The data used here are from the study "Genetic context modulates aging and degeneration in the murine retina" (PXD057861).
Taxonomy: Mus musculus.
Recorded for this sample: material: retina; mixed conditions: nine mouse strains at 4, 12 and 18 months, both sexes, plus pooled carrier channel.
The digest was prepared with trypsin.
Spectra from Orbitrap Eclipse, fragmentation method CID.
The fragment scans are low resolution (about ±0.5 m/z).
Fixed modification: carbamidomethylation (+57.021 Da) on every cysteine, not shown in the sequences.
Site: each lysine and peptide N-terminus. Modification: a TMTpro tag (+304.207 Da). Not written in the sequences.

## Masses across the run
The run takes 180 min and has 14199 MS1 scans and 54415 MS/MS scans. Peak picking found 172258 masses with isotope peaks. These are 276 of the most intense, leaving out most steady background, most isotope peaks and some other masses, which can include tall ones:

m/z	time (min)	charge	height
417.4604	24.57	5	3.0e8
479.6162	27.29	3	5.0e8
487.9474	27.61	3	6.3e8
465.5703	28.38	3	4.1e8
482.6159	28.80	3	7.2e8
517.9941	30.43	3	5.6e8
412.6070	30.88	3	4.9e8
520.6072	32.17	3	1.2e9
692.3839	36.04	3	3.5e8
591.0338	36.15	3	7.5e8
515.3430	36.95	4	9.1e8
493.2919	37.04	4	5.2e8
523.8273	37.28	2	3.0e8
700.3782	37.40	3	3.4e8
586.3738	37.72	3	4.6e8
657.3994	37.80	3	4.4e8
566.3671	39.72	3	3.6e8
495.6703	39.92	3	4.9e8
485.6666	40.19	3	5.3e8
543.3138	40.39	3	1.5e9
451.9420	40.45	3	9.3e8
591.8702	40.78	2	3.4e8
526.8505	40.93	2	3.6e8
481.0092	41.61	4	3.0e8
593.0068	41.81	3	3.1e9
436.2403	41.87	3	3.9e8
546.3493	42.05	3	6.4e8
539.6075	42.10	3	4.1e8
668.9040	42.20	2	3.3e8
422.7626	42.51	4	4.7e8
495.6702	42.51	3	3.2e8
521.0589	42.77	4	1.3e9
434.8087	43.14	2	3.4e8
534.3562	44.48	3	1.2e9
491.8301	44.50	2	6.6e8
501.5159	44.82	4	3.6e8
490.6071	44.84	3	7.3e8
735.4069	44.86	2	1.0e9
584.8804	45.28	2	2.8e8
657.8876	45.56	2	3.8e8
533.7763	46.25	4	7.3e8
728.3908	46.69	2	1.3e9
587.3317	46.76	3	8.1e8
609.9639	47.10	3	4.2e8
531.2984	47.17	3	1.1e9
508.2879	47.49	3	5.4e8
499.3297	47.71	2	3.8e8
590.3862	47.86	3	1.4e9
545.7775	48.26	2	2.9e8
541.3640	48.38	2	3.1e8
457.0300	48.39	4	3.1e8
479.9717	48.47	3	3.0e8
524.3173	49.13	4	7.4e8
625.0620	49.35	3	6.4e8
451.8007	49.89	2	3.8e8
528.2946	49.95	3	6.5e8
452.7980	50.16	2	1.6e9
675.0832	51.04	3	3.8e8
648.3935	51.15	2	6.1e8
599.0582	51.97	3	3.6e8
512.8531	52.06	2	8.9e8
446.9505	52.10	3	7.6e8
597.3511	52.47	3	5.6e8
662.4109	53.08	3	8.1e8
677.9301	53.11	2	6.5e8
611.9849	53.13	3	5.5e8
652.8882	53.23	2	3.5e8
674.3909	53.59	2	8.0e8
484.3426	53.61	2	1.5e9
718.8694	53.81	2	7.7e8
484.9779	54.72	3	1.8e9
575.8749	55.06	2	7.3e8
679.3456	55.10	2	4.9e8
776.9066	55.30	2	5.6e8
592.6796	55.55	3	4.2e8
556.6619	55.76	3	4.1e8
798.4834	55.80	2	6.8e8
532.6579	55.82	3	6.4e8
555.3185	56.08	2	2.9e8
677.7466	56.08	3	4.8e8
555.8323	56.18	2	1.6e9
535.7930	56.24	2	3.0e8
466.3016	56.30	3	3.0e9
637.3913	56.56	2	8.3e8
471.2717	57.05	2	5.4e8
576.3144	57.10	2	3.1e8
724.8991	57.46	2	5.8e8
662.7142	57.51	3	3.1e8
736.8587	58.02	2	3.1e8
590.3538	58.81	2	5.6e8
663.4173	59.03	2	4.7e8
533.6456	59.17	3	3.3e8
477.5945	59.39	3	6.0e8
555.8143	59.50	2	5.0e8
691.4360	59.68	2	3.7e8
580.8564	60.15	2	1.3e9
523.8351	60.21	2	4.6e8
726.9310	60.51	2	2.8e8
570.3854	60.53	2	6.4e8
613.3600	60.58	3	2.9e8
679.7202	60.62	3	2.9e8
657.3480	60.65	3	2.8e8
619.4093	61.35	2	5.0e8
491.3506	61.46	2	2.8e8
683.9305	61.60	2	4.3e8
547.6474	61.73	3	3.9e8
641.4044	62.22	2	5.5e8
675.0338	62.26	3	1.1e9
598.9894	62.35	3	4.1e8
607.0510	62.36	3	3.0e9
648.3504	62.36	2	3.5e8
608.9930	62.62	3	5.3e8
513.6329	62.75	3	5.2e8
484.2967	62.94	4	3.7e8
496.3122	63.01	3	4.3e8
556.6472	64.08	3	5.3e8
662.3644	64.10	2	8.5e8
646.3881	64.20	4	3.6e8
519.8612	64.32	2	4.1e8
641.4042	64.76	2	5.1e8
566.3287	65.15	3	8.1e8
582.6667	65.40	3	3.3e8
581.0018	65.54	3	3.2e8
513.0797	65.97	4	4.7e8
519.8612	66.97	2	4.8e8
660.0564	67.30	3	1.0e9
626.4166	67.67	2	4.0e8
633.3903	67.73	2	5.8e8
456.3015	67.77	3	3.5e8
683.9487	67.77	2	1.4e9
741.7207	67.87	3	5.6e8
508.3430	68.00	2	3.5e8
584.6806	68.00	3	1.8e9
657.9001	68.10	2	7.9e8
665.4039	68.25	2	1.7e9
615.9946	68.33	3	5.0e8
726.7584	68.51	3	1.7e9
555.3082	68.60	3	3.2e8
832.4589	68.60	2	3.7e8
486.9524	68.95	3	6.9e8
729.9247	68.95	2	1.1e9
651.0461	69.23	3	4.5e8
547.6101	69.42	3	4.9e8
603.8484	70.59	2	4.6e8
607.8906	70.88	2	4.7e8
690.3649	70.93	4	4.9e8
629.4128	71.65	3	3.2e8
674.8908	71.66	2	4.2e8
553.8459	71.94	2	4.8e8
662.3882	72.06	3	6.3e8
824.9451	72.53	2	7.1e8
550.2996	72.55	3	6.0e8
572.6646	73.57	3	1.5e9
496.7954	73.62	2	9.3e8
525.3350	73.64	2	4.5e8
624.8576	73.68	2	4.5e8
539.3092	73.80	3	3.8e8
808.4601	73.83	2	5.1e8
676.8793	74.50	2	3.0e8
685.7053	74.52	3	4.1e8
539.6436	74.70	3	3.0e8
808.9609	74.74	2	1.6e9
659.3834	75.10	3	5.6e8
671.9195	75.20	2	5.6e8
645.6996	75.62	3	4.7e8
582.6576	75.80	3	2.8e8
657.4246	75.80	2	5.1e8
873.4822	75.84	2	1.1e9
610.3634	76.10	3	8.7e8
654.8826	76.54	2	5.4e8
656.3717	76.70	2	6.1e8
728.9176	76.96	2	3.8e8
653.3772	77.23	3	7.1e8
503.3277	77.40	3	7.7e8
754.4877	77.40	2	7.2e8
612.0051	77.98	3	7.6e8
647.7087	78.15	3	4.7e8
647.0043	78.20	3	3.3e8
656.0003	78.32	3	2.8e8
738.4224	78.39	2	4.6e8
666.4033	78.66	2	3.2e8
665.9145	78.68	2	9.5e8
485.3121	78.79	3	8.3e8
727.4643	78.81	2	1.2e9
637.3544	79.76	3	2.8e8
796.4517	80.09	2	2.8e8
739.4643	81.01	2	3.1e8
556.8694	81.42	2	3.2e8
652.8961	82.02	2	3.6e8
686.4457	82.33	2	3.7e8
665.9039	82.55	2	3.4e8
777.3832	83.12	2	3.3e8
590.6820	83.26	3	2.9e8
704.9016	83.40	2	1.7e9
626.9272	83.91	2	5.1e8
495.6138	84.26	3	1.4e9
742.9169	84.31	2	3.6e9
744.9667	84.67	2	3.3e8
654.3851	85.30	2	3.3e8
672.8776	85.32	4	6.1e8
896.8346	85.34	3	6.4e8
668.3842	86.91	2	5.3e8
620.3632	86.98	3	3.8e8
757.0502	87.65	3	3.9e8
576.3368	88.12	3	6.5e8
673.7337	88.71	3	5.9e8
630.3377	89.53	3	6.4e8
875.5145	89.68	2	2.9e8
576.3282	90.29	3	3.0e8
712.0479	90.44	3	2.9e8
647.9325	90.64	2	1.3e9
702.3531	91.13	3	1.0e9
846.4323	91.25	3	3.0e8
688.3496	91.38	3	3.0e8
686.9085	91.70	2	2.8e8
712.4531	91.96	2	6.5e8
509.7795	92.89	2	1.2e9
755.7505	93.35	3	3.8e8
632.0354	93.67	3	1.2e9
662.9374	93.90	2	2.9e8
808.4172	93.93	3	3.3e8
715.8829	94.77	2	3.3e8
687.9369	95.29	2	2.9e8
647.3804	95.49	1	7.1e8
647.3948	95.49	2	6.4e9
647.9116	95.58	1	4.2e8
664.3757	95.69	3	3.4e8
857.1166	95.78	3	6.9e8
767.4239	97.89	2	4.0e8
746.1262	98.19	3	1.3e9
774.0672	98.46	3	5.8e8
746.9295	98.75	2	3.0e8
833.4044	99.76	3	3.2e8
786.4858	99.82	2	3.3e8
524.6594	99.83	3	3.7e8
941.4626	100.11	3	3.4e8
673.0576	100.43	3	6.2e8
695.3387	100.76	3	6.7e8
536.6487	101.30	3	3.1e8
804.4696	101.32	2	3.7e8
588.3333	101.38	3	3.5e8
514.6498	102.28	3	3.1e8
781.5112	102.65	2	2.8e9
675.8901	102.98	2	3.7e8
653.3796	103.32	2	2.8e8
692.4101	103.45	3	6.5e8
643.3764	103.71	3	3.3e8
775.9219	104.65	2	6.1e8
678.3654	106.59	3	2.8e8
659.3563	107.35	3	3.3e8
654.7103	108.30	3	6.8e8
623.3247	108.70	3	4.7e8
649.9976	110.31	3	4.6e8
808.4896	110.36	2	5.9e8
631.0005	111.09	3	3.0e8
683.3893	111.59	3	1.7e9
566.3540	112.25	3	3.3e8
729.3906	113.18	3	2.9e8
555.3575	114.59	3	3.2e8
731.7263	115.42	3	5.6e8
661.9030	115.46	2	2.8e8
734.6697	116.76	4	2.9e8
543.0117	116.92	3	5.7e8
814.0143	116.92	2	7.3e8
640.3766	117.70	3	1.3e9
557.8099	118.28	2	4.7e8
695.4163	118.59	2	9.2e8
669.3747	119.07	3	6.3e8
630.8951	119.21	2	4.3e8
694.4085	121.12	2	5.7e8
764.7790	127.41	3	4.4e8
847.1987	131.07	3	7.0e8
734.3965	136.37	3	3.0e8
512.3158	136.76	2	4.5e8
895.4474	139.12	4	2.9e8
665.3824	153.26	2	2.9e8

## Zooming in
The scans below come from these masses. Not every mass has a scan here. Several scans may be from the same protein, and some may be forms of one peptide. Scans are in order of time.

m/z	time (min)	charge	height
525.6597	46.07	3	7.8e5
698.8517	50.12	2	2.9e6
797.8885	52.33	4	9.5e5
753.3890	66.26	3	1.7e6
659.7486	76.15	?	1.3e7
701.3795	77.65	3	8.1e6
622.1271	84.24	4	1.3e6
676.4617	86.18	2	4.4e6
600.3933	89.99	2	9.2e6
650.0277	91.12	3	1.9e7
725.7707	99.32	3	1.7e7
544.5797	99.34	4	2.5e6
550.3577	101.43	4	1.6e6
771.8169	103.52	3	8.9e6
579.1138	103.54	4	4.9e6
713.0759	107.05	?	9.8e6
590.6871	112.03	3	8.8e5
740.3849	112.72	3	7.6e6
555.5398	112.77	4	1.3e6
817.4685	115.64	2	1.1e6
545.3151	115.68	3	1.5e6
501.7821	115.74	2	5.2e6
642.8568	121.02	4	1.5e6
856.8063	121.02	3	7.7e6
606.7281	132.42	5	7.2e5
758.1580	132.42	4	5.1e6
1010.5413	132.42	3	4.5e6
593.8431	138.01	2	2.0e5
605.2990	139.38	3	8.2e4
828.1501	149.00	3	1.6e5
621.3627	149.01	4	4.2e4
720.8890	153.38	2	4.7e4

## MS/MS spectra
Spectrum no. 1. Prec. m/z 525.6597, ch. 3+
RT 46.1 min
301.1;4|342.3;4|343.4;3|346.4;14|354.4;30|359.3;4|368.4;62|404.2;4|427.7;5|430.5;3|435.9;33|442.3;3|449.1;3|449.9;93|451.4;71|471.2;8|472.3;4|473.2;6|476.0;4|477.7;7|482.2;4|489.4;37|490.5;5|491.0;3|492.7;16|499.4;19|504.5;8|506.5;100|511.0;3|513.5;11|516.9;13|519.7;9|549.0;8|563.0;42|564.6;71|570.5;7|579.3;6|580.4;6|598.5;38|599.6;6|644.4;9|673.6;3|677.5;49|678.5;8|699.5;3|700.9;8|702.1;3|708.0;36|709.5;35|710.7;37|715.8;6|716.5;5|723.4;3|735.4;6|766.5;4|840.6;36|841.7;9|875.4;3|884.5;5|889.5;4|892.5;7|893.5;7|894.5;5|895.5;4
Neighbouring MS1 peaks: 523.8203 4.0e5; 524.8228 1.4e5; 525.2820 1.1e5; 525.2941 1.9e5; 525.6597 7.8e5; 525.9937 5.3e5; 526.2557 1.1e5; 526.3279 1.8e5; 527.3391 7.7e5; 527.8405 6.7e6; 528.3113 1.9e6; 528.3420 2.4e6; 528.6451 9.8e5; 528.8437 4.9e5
Candidate sequences:
1. GHVHYLIK (prob. 99%)
Source protein: Chromodomain-helicase-DNA-binding protein 4 (Chd4, Q6PDQ2)
Fragment ions: y1+ 451.4 | y2+ 564.6 | y3+ 677.5 | y4+ 840.6 | y5++ 489.4 | b2+ 499.4 | b3+ 598.5 | b4++ 368.4 | b5++ 449.9 | b6++ 506.5 | b7++ 563.0 | a3+ 570.5 | p-H2O+++ 519.7 | b3+ 13C 599.6 | y3+ 13C 678.5 | y4+ 13C 841.7

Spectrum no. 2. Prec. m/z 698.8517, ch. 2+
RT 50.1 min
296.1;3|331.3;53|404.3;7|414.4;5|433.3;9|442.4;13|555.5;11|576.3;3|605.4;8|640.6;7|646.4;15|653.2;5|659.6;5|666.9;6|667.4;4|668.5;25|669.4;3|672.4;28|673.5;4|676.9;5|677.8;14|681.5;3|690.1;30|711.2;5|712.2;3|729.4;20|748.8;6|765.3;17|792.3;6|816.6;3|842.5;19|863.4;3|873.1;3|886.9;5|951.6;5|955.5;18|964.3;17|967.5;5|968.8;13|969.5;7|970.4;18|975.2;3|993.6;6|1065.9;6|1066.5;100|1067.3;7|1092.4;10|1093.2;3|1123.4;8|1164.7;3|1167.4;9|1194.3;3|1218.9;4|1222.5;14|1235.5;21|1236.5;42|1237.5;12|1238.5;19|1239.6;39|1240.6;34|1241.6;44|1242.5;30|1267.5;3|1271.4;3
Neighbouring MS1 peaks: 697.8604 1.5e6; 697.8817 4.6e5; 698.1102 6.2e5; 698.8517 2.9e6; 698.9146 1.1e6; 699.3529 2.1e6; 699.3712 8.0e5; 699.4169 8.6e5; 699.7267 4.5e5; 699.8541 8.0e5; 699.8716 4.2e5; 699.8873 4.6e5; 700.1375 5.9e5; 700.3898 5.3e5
Candidate sequences:
1. QTACWDGVR (prob. 99%)
Source protein: Thymocyte nuclear protein 1 (Thyn1, Q91YJ3)
Fragment ions: y3+ 331.3 | y6+ 792.3 | y7+ 863.4 | y8+ 964.3 | b1+ 433.3 | b3+ 605.4 | b4+ 765.3 | b6+ 1066.5 | b7+ 1123.4 | b8+ 1222.5 | p-H2O++ 690.1 | b6+ 13C 1067.3

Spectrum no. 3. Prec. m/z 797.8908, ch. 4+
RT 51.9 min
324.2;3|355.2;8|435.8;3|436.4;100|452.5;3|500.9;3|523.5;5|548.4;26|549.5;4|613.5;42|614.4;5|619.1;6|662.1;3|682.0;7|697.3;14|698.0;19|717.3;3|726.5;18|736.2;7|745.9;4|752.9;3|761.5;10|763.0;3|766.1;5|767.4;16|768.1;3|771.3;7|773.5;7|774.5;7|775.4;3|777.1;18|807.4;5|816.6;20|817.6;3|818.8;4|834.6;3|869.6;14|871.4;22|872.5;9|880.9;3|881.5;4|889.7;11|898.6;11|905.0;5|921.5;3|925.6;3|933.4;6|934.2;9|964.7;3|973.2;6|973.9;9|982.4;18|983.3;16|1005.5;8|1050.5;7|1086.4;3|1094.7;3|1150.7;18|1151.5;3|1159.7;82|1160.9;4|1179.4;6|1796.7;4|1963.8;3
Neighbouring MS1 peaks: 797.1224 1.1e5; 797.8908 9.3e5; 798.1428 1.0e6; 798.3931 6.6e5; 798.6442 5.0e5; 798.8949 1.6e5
Candidate sequences:
1. SSQEAGGEEGSGATDQPAPQEPPEPK (prob. 99%)
Source protein: Cyclic nucleotide-gated channel beta-1 (Cngb1, E1AZ71)
Fragment ions: y2+ 548.4 | y4+ 774.5 | y5+ 871.4 | y5++ 436.4 | y6++ 500.9 | y8++ 613.5 | y10++ 697.3 | y11++ 761.5 | y13++ 869.6 | y14++ 905.0 | y15++ 933.4 | y17++ 1005.5 | b5+ 807.4 | b7+ 921.5 | b8+ 1050.5 | b9+ 1179.4 | b13++ 726.5 | b14++ 777.1 | b15++ 834.6 | b16++ 898.6 | b18+ 1963.8 | b18++ 982.4 | b21++ 1159.7 | b16-H2O++ 889.7 | b21-H2O++ 1150.7 | b18-H2O++ or b18-NH3++ 973.9 | y2+ 13C 549.5 | y4+ 13C 775.4 | y5+ 13C 872.5

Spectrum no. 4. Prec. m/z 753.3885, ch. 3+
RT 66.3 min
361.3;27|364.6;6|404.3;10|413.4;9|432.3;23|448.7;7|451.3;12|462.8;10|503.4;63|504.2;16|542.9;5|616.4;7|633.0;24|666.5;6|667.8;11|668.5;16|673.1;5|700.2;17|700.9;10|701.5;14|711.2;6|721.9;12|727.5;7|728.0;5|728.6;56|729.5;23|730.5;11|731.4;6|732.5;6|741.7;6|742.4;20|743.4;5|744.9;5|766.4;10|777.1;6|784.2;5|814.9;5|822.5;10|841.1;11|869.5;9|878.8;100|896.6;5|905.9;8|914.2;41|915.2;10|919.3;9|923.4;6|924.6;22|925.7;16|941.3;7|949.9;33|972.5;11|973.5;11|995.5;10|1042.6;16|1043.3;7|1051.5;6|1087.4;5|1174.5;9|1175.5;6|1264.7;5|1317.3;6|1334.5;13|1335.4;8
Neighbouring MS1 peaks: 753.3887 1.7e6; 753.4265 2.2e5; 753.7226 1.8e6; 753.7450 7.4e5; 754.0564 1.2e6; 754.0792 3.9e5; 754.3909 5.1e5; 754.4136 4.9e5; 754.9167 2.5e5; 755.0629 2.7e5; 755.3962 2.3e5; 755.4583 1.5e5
Candidate sequences:
1. VVPQPVCSN[+0.9840]GGQNLAAGER (prob. 95%)
Source protein: Cyclic nucleotide-gated channel beta-1 (Cngb1, E1AZ71)
Fragment ions: y3+ 361.3 | y4+ 432.3 | y6+ 616.4 | y7+ 730.5 | y10+ 972.5 | y11+ 1087.4 | y12+ 1174.5 | y13++ 667.8 | b1+ 404.3 | b4+ 728.6 | b5++ 413.4 | b6+ 924.6 | b11++ 700.9 | b15++ 914.2 | b16++ 949.9 | b18++ 1042.6 | b2+ or y5+ 503.4 | b14-H2O++ or y17-H2O++ 869.5 | b14++ or y17++ 878.8 | b4+ 13C 729.5 | y7+ 13C 731.4 | b6+ 13C 925.7 | y12+ 13C 1175.5

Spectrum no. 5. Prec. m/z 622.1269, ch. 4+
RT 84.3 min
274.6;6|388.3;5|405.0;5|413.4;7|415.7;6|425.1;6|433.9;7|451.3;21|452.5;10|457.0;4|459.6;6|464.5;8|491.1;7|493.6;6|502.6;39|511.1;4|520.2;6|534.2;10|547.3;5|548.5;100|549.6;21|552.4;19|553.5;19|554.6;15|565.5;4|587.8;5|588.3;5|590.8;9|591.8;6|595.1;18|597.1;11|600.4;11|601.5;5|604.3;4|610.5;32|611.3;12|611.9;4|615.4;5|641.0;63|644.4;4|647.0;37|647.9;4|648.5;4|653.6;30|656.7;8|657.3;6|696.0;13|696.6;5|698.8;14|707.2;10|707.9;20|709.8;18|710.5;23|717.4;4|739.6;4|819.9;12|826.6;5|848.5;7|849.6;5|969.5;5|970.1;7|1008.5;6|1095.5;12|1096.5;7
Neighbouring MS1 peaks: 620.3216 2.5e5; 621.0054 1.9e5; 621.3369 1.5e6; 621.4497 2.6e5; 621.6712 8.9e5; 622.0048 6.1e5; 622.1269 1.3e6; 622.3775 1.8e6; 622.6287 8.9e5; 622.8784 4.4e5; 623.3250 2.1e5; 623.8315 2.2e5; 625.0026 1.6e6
Candidate sequences:
1. ELTSICSPIISKPK (prob. 99%)
Source protein: Heat shock 70 kDa protein 4 (Hspa4, Q61316)
Fragment ions: y1+ 451.3 | y7++ 696.0 | y7+++ 464.5 | y8++ 739.6 | y9++ 819.9 | y12+++ 647.0 | b2+ 547.3 | b3+ 648.5 | b5+ 848.5 | b6+ 1008.5 | b7+ 1095.5 | b8++ 597.1 | b9++ 653.6 | b10++ 709.8 | b12++ 969.5 | b4-H2O+ 717.4 | y2+ or b7++ 548.5 | b5+ 13C 849.6 | b7+ 13C 1096.5

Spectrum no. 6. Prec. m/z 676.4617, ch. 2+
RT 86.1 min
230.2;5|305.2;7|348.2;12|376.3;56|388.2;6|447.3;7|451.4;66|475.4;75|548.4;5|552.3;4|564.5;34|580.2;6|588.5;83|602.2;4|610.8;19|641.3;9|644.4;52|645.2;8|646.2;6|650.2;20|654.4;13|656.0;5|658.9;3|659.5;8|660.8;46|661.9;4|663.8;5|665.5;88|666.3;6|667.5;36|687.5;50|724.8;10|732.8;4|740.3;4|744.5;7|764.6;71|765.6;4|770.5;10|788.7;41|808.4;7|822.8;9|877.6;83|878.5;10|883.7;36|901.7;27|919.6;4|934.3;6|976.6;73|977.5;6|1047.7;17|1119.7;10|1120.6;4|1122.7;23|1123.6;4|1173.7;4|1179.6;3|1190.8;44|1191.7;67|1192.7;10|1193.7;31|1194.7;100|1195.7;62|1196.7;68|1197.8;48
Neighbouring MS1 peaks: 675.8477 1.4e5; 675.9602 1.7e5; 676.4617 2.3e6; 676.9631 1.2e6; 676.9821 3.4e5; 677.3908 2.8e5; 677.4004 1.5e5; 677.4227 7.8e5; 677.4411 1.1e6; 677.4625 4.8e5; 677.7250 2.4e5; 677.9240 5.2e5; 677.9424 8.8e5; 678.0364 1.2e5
Candidate sequences:
1. AVLVTLK (prob. 98%)
Source protein: Cyclic nucleotide-gated channel beta-1 (Cngb1, E1AZ71) (or a close relative)
Fragment ions: y1+ 451.4 | y2+ 564.5 | y3+ 665.5 | y4+ 764.6 | y5+ 877.6 | y6+ 976.6 | b1+ 376.3 | b2+ 475.4 | b3+ 588.5 | b4+ 687.5 | b5+ 788.7 | b6+ 901.7 | b5-H2O+ 770.5 | b6-H2O+ 883.7 | a1+ 348.2 | a2+ 447.3 | a4+ 659.5 | p-H2O++ 667.5 | y3+ 13C 666.3 | y4+ 13C 765.6 | y5+ 13C 878.5 | y6+ 13C 977.5

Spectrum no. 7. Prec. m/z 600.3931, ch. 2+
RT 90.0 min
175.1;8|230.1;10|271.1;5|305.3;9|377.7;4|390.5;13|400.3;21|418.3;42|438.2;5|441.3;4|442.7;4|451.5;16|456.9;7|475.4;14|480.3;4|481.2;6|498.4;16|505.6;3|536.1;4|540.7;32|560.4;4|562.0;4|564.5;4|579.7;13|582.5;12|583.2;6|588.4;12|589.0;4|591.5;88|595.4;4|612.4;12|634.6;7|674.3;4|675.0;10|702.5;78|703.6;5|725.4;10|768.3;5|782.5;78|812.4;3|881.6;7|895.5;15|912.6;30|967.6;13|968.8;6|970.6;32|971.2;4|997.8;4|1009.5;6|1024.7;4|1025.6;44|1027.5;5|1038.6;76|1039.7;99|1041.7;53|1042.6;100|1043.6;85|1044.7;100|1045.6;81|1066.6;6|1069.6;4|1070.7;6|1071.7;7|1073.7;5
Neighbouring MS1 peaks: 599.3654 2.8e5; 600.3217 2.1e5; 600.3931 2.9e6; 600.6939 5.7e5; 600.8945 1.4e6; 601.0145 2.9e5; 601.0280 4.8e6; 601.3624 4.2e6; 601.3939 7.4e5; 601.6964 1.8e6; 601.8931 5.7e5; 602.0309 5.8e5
Candidate sequences:
1. LGINPLLR (prob. 99%)
Source protein: Cyclic nucleotide-gated channel beta-1 (Cngb1, E1AZ71)
Fragment ions: y1+ 175.1 | y4+ 498.4 | y5+ 612.4 | y6+ 725.4 | y7+ 782.5 | b1+ 418.3 | b2+ 475.4 | b3+ 588.4 | b4+ 702.5 | b6+ 912.6 | b7+ 1025.6 | y2-NH3+ 271.1 | y5-NH3+ 595.4 | b6-NH3+ 895.5 | a1+ 390.5 | a3+ 560.4 | a7+ 997.8 | p-H2O++ 591.5 | b4+ 13C 703.6

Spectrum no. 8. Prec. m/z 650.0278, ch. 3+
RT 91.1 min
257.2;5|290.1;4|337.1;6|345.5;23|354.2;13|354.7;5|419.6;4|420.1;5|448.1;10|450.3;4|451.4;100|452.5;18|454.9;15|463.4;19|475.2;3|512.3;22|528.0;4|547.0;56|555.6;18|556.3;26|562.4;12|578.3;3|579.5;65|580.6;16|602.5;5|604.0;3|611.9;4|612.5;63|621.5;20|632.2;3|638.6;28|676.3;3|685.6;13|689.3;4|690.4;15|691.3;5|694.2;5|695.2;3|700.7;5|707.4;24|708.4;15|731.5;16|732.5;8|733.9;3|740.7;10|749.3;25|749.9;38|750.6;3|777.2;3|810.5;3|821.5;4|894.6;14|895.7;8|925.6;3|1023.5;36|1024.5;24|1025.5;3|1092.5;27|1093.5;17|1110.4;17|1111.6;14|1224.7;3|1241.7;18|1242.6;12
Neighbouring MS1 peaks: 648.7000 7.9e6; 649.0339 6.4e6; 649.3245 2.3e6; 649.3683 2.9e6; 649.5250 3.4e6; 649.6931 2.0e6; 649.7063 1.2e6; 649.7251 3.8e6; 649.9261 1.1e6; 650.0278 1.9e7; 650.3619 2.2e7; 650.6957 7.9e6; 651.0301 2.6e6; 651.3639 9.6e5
Candidate sequences:
1. ILAEYESMQQK (prob. 99%)
Source protein: Cyclic nucleotide-gated channel alpha-1 (Cnga1, P29974)
Fragment ions: y1+ 451.4 | y2+ 579.5 | y3+ 707.4 | y3++ 354.2 | y5+ 925.6 | y5++ 463.4 | y6++ 528.0 | b3+ 602.5 | b4+ 731.5 | b5+ 894.6 | b5++ 448.1 | b6+ 1023.5 | b6++ 512.3 | b7+ 1110.4 | b7++ 556.3 | b8+ 1241.7 | b8++ 621.5 | b9++ 685.6 | b10++ 749.9 | y2-NH3+ 562.4 | y3-NH3+ 690.4 | y4-NH3+ 821.5 | b7-H2O+ 1092.5 | b7-H2O++ 547.0 | b8-H2O++ 612.5 | b10-H2O++ 740.7 | y1+ 13C 452.5 | y2+ 13C 580.6 | y3-NH3+ 13C 691.3 | b4+ 13C 732.5 | b5+ 13C 895.7 | b6+ 13C 1024.5 | b7-H2O+ 13C 1093.5 | b7+ 13C 1111.6 | b8+ 13C 1242.6

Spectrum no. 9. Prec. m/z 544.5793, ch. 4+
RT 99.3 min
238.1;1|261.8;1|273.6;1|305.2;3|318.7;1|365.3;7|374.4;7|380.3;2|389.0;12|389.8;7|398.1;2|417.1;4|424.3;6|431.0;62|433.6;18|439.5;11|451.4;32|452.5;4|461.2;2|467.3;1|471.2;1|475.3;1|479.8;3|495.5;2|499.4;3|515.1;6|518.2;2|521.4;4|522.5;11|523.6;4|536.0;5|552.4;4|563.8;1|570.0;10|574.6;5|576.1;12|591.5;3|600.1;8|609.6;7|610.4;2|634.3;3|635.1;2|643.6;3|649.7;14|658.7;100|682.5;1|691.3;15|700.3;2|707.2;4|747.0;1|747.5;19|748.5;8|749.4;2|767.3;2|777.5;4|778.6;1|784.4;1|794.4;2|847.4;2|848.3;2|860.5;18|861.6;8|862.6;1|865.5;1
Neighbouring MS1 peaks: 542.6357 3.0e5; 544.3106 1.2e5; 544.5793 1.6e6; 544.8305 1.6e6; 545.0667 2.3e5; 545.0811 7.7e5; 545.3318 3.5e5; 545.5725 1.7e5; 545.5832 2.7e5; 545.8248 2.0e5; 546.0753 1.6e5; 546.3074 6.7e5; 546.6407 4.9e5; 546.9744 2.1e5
Candidate sequences:
1. LGASNLPAGISLPASAK (prob. 99%)
Source protein: Amino acid transporter heavy chain SLC3A2 (Slc3a2, P10852)
Fragment ions: y1+ 451.4 | y2+ 522.5 | y3+ 609.6 | y5+ 777.5 | y9++ 574.6 | y11++ 658.7 | b5+ 747.5 | b6+ 860.5 | b6++ 431.0 | b11++ 643.6 | y11-H2O++ 649.7 | b12-H2O++ 691.3 | y1+ 13C 452.5 | y2+ 13C 523.6 | y3+ 13C 610.4 | y5+ 13C 778.6 | b6+ 13C 861.6

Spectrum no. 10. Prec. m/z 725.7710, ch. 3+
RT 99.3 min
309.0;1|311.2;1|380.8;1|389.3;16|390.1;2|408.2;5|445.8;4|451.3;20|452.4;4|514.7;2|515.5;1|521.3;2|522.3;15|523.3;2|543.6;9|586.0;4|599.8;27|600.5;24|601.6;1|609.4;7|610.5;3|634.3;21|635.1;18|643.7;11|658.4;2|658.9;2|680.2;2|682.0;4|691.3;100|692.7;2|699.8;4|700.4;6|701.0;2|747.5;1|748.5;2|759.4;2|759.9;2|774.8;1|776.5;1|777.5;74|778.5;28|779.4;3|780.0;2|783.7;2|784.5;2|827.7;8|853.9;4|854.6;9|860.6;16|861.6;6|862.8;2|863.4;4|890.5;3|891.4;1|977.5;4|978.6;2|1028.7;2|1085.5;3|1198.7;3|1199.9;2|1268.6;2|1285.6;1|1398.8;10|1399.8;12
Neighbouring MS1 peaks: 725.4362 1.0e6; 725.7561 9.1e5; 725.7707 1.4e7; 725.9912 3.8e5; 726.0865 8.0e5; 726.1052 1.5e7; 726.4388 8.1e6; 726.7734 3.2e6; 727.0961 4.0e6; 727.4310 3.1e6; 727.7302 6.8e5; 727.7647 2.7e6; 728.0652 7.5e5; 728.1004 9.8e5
The same neutral mass as scan 9, at another charge and at about the same time. Recurring here: that scan's b6+, b11++, y1+, y2+, y3+, y5+ and y11++.
Candidate sequences:
1. LGASNLPAGISLPASAK (prob. 99%)
Source protein: Amino acid transporter heavy chain SLC3A2 (Slc3a2, P10852)
Fragment ions: y1+ 451.3 | y2+ 522.3 | y3+ 609.4 | y5+ 777.5 | y5++ 389.3 | y6+ 890.5 | y6++ 445.8 | y7+ 977.5 | y11++ 658.4 | b6+ 860.6 | b8+ 1028.7 | b8++ 514.7 | b9+ 1085.5 | b9++ 543.6 | b10+ 1198.7 | b10++ 599.8 | b11++ 643.7 | b12+ 1398.8 | b12++ 699.8 | b15++ 827.7 | y5-H2O+ 759.4 | b11-H2O++ 634.3 | b12-H2O++ 691.3 | b16-H2O++ 853.9 | y1+ 13C 452.4 | y2+ 13C 523.3 | y3+ 13C 610.5 | y5+ 13C 778.5 | b6+ 13C 861.6 | y6+ 13C 891.4 | y7+ 13C 978.6 | b10+ 13C 1199.9

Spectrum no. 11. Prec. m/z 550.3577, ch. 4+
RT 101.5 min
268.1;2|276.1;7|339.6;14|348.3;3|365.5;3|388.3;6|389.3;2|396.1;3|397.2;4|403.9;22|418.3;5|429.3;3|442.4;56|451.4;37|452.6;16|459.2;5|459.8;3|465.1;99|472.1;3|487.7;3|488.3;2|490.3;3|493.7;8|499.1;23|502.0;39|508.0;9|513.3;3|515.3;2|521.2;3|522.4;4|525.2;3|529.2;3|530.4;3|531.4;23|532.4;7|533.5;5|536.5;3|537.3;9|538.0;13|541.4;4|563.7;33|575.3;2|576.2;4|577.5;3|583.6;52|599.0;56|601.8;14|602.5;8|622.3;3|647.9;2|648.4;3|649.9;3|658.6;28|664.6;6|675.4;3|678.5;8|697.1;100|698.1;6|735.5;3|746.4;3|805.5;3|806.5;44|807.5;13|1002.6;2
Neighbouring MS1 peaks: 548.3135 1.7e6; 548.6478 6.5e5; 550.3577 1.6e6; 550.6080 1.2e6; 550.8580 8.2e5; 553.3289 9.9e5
Candidate sequences:
1. LLFQPVAELKK (prob. 99%)
Source protein: ATP-dependent 6-phosphofructokinase, platelet type (Pfkp, Q9WUA3)
Fragment ions: y1+ 451.4 | y2++ 442.4 | y3++ 499.1 | y4++ 563.7 | y5++ 599.0 | y6++ 648.4 | y7++ 697.1 | y7+++ 465.1 | y8+++ 508.0 | b1+ 418.3 | b2+ 531.4 | b3+ 678.5 | b4+ 806.5 | b4++ 403.9 | b6+ 1002.6 | b6++ 502.0 | b7++ 537.3 | b8++ 601.8 | b9++ 658.6 | b2+ 13C 532.4 | b4+ 13C 807.5

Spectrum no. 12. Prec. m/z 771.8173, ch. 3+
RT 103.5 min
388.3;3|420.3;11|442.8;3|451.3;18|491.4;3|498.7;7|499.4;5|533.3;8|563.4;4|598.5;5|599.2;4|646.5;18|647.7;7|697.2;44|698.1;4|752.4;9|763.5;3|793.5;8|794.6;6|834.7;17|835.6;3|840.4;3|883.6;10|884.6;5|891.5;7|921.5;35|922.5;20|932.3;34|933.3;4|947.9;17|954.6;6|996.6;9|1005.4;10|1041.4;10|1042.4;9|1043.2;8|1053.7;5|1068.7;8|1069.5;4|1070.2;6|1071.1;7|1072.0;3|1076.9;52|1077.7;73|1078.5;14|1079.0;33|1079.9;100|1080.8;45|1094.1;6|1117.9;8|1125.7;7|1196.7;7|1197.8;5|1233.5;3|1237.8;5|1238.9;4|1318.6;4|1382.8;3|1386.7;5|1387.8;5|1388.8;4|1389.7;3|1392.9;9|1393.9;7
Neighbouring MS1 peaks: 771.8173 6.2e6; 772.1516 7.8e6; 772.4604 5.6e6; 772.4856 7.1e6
Against scan 11, the neutral mass is about 115.03 Da heavier. The peaks in common include that scan's y1+, y4++ and y7++. Moved by the same mass: scan 11's b1+ to 533.3 (b2+ here), b2+ to 646.5 (b3+ here), b3+ to 793.5 (b4+ here), b4+ to 921.5 (b5+ here).
Candidate sequences:
1. DLLFQPVAELKK (prob. 99%)
Source protein: ATP-dependent 6-phosphofructokinase, platelet type (Pfkp, Q9WUA3)
Fragment ions: y1+ 451.3 | y2+ 883.6 | y3+ 996.6 | y4+ 1125.7 | y4++ 563.4 | y5+ 1196.7 | y7+ 1392.9 | y7++ 697.2 | y9++ 834.7 | y11++ 947.9 | b1+ 420.3 | b2+ 533.3 | b3+ 646.5 | b4+ 793.5 | b5+ 921.5 | b11++ 932.3 | b3+ 13C 647.7 | y2+ 13C 884.6 | b5+ 13C 922.5 | y5+ 13C 1197.8 | y7+ 13C 1393.9

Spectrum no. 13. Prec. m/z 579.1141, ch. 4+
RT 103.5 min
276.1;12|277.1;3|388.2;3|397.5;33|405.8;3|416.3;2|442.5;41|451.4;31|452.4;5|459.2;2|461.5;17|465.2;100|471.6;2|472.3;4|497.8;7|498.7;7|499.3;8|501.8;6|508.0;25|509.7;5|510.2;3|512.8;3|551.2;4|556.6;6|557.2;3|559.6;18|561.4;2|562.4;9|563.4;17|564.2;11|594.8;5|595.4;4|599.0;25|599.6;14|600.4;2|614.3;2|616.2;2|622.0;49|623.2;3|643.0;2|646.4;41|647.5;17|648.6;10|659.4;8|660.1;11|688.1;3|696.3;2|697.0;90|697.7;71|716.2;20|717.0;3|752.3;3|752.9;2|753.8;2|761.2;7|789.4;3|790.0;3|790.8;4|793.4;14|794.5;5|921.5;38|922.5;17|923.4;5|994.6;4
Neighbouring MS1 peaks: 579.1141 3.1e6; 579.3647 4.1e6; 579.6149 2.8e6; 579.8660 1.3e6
The same neutral mass as scan 12, at another charge and at about the same time. The peaks in common include scan 12's b3+, b4+, b5+, y1+, y4++ and y7++.
Candidate sequences:
1. DLLFQPVAELKK (prob. 99%)
Source protein: ATP-dependent 6-phosphofructokinase, platelet type (Pfkp, Q9WUA3)
Fragment ions: y1+ 451.4 | y2++ 442.5 | y4++ 563.4 | y5++ 599.0 | y7++ 697.0 | y7+++ 465.2 | y8++ 761.2 | y8+++ 508.0 | b3+ 646.4 | b4+ 793.4 | b5+ 921.5 | b5++ 461.5 | b7++ 559.6 | b9++ 659.4 | b10++ 716.2 | y1+ 13C 452.4 | b3+ 13C 647.5 | b4+ 13C 794.5 | b5+ 13C 922.5

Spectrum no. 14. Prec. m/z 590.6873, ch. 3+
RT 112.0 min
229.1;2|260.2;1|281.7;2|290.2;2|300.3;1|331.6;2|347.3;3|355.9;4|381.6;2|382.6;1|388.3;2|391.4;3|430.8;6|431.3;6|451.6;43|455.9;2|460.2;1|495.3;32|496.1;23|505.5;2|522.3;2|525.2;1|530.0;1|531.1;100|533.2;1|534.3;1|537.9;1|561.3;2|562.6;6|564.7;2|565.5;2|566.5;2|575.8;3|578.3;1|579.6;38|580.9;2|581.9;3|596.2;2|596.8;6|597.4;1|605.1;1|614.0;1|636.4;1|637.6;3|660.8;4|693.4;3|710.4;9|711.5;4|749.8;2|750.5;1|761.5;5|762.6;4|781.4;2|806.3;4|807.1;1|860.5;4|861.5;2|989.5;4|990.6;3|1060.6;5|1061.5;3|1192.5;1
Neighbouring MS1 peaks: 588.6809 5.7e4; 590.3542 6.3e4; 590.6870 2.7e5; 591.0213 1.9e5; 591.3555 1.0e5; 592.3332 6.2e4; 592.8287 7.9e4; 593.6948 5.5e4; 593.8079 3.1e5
Candidate sequences:
1. LFPVVEAMQK (prob. 99%)
Source protein: Xyloside xylosyltransferase 1 (Xxylt1, Q3U4G3)
Fragment ions: y1+ 451.6 | y2+ 579.6 | y2++ 290.2 | y3+ 710.4 | y3++ 355.9 | y4++ 391.4 | y5++ 455.9 | b4+ 761.5 | b5+ 860.5 | b5++ 430.8 | b6+ 989.5 | b6++ 495.3 | b7+ 1060.6 | b7++ 531.1 | y3-NH3+ 693.4 | y3+ 13C 711.5 | b5+ 13C 861.5 | b6+ 13C 990.6 | b7+ 13C 1061.5

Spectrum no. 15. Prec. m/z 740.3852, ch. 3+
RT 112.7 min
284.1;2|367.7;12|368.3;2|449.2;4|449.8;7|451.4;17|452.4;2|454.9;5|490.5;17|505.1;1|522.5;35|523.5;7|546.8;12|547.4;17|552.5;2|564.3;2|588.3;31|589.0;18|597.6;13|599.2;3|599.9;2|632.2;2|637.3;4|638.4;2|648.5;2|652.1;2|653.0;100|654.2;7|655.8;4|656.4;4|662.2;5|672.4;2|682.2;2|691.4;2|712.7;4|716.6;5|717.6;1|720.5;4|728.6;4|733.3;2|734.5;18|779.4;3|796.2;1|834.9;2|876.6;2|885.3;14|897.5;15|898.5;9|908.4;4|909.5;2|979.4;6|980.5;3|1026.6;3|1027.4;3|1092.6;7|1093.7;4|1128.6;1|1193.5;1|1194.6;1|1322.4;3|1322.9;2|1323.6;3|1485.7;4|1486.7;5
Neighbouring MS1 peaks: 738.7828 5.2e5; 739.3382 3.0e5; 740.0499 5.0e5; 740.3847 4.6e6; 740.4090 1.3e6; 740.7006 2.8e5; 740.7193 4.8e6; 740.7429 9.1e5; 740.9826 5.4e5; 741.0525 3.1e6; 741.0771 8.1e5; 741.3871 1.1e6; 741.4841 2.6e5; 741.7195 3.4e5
Candidate sequences:
1. DDLMEALTEYPDAK (prob. 99%)
Source protein: Cyclic nucleotide-gated channel alpha-1 (Cnga1, P29974) (or a close relative)
Fragment ions: y1+ 451.4 | y2+ 522.5 | y3+ 637.3 | y4+ 734.5 | y4++ 367.7 | y5+ 897.5 | y5++ 449.2 | y6+ 1026.6 | y7++ 564.3 | y9++ 656.4 | b4+ 779.4 | b5+ 908.4 | b6+ 979.4 | b6++ 490.5 | b7+ 1092.6 | b7++ 546.8 | b8+ 1193.5 | b8++ 597.6 | b10+ 1485.7 | b13++ 885.3 | b8-H2O++ 588.3 | b9-H2O++ 653.0 | y1+ 13C 452.4 | y2+ 13C 523.5 | y3+ 13C 638.4 | y5+ 13C 898.5 | b5+ 13C 909.5 | b6+ 13C 980.5 | b7+ 13C 1093.7

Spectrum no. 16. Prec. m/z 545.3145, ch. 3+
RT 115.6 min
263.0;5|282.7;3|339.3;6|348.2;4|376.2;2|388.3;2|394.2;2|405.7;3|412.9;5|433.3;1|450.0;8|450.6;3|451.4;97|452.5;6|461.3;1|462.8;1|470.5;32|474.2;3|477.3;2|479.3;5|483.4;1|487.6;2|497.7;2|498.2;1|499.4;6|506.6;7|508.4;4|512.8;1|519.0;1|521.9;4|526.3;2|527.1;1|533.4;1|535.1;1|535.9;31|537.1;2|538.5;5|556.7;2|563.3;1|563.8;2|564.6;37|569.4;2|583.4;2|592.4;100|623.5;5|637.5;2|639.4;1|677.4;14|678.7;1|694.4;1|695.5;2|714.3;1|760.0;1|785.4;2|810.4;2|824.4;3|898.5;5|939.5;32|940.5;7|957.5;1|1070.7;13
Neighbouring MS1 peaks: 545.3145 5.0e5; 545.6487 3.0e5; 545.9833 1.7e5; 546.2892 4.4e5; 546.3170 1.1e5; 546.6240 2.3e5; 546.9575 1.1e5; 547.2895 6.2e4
Candidate sequences:
1. QMIFDMLK (prob. 99%)
Source protein: Cyclic nucleotide-gated channel beta-1 (Cngb1, E1AZ71)
Fragment ions: y1+ 451.4 | y2+ 564.6 | y3+ 695.5 | y4+ 810.4 | y5++ 479.3 | b3+ 677.4 | b4+ 824.4 | b4++ 412.9 | b5+ 939.5 | b5++ 470.5 | b7++ 592.4 | b7-H2O++ 583.4 | y6++ or b6++ 535.9 | y6+ or b6+ 1070.7 | y1+ 13C 452.5 | b5+ 13C 940.5

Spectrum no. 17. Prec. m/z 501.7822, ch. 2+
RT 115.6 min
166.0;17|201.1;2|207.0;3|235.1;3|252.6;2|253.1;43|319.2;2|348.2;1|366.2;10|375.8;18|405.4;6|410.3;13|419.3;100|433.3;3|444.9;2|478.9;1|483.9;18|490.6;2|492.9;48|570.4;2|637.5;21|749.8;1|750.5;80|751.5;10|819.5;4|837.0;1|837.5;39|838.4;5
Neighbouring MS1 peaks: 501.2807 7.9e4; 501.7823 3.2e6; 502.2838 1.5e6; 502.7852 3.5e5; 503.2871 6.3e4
Candidate sequences:
1. AGGFISF (prob. 99%)
Source protein: Protein phosphatase 1L (Ppm1l, Q8BHN0)
Fragment ions: y1+ 166.0 | y2+ 253.1 | y3+ 366.2 | b2+ 433.3 | b3+ 490.6 | b4+ 637.5 | b5+ 750.5 | b6+ 837.5 | y2-H2O+ 235.1 | b6-H2O+ 819.5 | a2+ 405.4 | p-H2O++ 492.9 | b5+ 13C 751.5 | b6+ 13C 838.4

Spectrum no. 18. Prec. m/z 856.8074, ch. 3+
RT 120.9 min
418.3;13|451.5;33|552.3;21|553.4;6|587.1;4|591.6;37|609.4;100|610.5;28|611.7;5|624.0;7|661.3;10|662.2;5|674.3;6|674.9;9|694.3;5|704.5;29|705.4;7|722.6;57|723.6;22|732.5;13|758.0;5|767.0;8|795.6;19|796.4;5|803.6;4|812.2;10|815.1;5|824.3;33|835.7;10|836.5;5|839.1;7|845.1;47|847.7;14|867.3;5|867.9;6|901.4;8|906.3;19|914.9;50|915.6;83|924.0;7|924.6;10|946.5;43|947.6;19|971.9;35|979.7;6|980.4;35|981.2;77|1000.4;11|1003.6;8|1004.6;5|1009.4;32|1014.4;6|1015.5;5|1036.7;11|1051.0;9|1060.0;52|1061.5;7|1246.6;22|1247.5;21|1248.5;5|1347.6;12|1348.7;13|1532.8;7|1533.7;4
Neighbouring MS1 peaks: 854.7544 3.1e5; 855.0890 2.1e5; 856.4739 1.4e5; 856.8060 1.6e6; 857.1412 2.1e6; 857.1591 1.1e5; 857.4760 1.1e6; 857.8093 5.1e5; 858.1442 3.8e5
Candidate sequences:
1. IGWADVGGWTGQGGSILGTK (prob. 99%)
Source protein: ATP-dependent 6-phosphofructokinase, platelet type (Pfkp, Q9WUA3)
Fragment ions: y1+ 451.5 | y2+ 552.3 | y3+ 609.4 | y4+ 722.6 | y5+ 835.7 | y7+ 979.7 | y8+ 1036.7 | y14++ 812.2 | b1+ 418.3 | b3+ 661.3 | b4+ 732.5 | b5+ 847.7 | b6+ 946.5 | b7+ 1003.6 | b9+ 1246.6 | b10+ 1347.6 | b10++ 674.3 | b12+ 1532.8 | b12++ 767.0 | b13++ 795.6 | b14++ 824.3 | b16++ 924.0 | b17++ 980.4 | b18++ 1009.4 | b19++ 1060.0 | b12-H2O++ 758.0 | b14-H2O++ 815.1 | b16-H2O++ 914.9 | b18-H2O++ 1000.4 | y4-H2O+ or a4+ 704.5 | y2+ 13C 553.4 | y3+ 13C 610.5 | y4+ 13C 723.6 | y5+ 13C 836.5 | b6+ 13C 947.6 | b7+ 13C 1004.6 | b9+ 13C 1247.5 | b12+ 13C 1533.7

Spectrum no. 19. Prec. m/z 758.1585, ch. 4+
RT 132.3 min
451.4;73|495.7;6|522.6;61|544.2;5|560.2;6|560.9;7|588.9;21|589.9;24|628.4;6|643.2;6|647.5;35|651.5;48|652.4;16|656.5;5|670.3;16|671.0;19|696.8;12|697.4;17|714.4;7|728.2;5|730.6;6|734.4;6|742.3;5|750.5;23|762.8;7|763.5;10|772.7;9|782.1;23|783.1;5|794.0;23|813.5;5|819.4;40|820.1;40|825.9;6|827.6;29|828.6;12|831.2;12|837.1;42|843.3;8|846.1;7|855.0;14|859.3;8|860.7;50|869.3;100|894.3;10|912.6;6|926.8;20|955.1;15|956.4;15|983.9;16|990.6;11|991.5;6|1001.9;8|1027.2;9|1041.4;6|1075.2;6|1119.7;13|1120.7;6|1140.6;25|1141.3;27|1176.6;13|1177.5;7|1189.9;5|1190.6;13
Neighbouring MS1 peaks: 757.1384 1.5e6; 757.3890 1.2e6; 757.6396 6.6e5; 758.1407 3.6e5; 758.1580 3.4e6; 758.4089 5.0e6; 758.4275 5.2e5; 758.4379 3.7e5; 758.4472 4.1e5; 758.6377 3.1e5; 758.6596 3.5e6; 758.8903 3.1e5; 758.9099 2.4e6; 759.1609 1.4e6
Candidate sequences:
1. VYFIYEGYQGLVDGGSNIVEAK (prob. 99%)
Source protein: ATP-dependent 6-phosphofructokinase, platelet type (Pfkp, Q9WUA3)
Fragment ions: y1+ 451.4 | y2+ 522.6 | y3+ 651.5 | y4+ 750.5 | y9++ 589.9 | y10++ 647.5 | y13++ 782.1 | y14++ 846.1 | y16++ 956.4 | b3+ 714.4 | b4+ 827.6 | b5+ 990.6 | b6+ 1119.7 | b7+ 1176.6 | b11++ 819.4 | b12++ 869.3 | b13++ 926.8 | b14++ 955.1 | b15++ 983.9 | b16++ 1027.2 | b18++ 1140.6 | b17-H2O++ 1075.2 | y3+ 13C 652.4 | b4+ 13C 828.6 | b5+ 13C 991.5 | b6+ 13C 1120.7 | b7+ 13C 1177.5

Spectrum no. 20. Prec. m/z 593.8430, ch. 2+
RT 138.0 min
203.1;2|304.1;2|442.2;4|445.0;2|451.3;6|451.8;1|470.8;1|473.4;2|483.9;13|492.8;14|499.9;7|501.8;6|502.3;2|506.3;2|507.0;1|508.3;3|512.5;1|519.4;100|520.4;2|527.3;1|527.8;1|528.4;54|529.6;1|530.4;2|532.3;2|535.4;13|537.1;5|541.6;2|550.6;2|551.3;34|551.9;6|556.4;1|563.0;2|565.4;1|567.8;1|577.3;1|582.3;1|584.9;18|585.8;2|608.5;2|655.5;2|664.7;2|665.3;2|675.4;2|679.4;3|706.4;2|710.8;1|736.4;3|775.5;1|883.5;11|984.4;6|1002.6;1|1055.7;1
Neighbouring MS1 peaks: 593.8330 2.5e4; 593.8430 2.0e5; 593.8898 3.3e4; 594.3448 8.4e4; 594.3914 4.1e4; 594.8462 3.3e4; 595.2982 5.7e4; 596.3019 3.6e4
Candidate sequences:
1. NIFGFTAL (prob. 90%)
Source protein: Ankyrin repeat domain-containing protein 33B (Ankrd33b, Q3U0L2)
Fragment ions: y2+ 203.1 | y3+ 304.1 | y4+ 451.3 | y5+ 508.3 | b3+ 679.4 | b4+ 736.4 | b5+ 883.5 | b6+ 984.4 | p-H2O++ 584.9

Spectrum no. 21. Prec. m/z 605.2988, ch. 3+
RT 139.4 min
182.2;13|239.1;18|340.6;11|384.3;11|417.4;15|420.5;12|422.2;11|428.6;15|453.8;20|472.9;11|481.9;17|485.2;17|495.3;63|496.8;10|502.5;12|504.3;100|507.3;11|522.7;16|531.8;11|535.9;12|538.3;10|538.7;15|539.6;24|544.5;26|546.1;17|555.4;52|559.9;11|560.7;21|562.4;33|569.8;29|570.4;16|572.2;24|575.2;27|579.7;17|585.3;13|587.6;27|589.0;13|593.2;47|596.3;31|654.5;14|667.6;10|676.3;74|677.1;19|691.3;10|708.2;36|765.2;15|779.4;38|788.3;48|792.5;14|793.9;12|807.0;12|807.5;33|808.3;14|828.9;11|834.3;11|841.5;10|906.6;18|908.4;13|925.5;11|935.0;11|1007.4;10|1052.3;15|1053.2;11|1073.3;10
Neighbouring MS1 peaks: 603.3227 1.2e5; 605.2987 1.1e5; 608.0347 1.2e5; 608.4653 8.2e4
Candidate sequences:
1. VFIIETMGGYCGY (prob. 85%)
2. other (prob. 15%)
Source protein: ATP-dependent 6-phosphofructokinase, platelet type (Pfkp, Q9WUA3) (or a close relative)
Fragment ions: y1+ 182.2 | y2+ 239.1 | y4+ 562.4 | y6+ 676.3 | y8+ 908.4 | b5+ 906.6 | b6++ 504.3 | b7++ 569.8 | b10++ 708.2 | b11++ 788.3 | b6-H2O++ 495.3 | b11-H2O++ 779.4

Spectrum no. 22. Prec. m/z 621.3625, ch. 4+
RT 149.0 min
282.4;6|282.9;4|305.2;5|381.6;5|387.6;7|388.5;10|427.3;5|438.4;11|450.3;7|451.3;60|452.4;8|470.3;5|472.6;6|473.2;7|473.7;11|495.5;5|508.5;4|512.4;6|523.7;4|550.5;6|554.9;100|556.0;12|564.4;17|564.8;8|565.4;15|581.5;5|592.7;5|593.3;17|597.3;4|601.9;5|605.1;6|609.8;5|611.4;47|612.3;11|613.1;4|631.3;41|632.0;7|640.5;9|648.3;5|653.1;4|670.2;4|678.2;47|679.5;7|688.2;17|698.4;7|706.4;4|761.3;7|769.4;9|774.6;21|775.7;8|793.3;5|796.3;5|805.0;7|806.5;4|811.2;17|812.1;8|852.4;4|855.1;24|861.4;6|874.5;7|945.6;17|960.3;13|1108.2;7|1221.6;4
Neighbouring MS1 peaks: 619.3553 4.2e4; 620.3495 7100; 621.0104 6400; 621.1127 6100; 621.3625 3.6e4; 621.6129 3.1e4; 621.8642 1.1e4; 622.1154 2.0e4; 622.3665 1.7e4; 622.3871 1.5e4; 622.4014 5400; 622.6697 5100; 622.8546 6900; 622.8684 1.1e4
Candidate sequences:
1. LDDLLAYLPSSDTPLLK (prob. 99%)
Source protein: Conserved oligomeric Golgi complex subunit 1 (Cog1, Q9Z160)
Fragment ions: y1+ 451.3 | y2+ 564.4 | y2++ 282.9 | y4+ 774.6 | y5++ 438.4 | y9++ 631.3 | y10++ 688.2 | y11++ 769.4 | b3+ 648.3 | b5+ 874.5 | b6+ 945.6 | b7++ 554.9 | b8+ 1221.6 | b8++ 611.4 | b13++ 855.1 | b15++ 960.3 | y1+ 13C 452.4 | y4+ 13C 775.7

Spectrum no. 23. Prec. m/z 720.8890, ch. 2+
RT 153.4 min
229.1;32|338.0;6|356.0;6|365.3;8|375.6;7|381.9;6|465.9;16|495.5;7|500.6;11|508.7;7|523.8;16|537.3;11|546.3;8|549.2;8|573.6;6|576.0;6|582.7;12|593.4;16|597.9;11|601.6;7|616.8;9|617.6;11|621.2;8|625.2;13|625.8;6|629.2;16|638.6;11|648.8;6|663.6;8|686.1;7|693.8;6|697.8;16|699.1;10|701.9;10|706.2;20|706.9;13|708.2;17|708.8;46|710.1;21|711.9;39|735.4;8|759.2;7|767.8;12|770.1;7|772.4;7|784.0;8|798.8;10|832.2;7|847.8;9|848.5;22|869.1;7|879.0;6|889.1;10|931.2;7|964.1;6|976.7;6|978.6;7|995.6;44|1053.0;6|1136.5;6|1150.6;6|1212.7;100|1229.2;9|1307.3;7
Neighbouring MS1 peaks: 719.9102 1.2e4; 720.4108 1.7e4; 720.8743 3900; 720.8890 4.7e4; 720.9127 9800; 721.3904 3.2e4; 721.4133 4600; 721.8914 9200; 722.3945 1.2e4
Candidate sequences:
1. LMWLFGCPL (prob. 98%)
Source protein: Phosphoribosylformylglycinamidine synthase (Pfas, Q5SUR0)
Fragment ions: y2+ 229.1 | y5+ 593.4 | y6+ 706.2 | b2+ 549.2 | b3+ 735.4 | b4+ 848.5 | b5+ 995.6 | b7+ 1212.7 | p-H2O++ 711.9

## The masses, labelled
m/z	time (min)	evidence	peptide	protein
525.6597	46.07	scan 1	GHVHYLIK	Chd4
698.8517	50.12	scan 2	QTACWDGVR	Thyn1
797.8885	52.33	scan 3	SSQEAGGEEGSGATDQPAPQEPPEPK	Cngb1
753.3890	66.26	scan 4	VVPQPVCSN[+0.9840]GGQNLAAGER	Cngb1
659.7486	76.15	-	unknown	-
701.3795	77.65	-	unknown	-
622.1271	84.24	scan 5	ELTSICSPIISKPK	Hspa4
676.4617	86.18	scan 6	AVLVTLK	Cngb1 (or a close relative)
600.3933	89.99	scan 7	LGINPLLR	Cngb1
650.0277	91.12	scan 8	ILAEYESMQQK	Cnga1
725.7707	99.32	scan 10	LGASNLPAGISLPASAK	Slc3a2
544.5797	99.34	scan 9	LGASNLPAGISLPASAK	Slc3a2
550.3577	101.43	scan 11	LLFQPVAELKK	Pfkp
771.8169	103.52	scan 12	DLLFQPVAELKK	Pfkp
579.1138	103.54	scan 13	DLLFQPVAELKK	Pfkp
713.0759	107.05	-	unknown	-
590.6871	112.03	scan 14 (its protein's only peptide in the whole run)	LFPVVEAMQK	Xxylt1 (rests on one peptide)
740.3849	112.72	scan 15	DDLMEALTEYPDAK	Cnga1 (or a close relative)
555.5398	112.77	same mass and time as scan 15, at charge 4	DDLMEALTEYPDAK	Cnga1 (or a close relative)
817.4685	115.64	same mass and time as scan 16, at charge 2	QMIFDMLK	Cngb1
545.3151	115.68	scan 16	QMIFDMLK	Cngb1
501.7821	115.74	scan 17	AGGFISF	Ppm1l
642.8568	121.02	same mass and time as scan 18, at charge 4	IGWADVGGWTGQGGSILGTK	Pfkp
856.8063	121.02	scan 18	IGWADVGGWTGQGGSILGTK	Pfkp
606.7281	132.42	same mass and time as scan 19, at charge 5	VYFIYEGYQGLVDGGSNIVEAK	Pfkp
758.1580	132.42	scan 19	VYFIYEGYQGLVDGGSNIVEAK	Pfkp
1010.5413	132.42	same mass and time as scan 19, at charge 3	VYFIYEGYQGLVDGGSNIVEAK	Pfkp
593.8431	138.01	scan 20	NIFGFTAL	Ankrd33b
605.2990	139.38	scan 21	VFIIETMGGYCGY	Pfkp (or a close relative)
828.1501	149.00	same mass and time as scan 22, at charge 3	LDDLLAYLPSSDTPLLK	Cog1
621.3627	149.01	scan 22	LDDLLAYLPSSDTPLLK	Cog1
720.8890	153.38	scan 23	LMWLFGCPL	Pfas

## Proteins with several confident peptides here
- Scans 3, 4, 6, 7 and 16: 5 peptides of Cyclic nucleotide-gated channel beta-1 (Cngb1, E1AZ71). These scans cover residues 145-163, 831-838, 1045-1052, 1093-1099 and 1233-1258 of its 1325 residues. 1 of the peptides could also come from a close relative.
- Scans 8 and 15: 2 peptides of Cyclic nucleotide-gated channel alpha-1 (Cnga1, P29974). These scans cover residues 571-584 and 636-646 of its 684 residues. 1 of the peptides could also come from a close relative.
- Scans 11, 12, 13, 18, 19 and 21: 5 peptides of ATP-dependent 6-phosphofructokinase, platelet type (Pfkp, Q9WUA3). These scans cover residues 56-77, 460-479, 576-588 and 725-736 of its 784 residues. 1 of the peptides could also come from a close relative.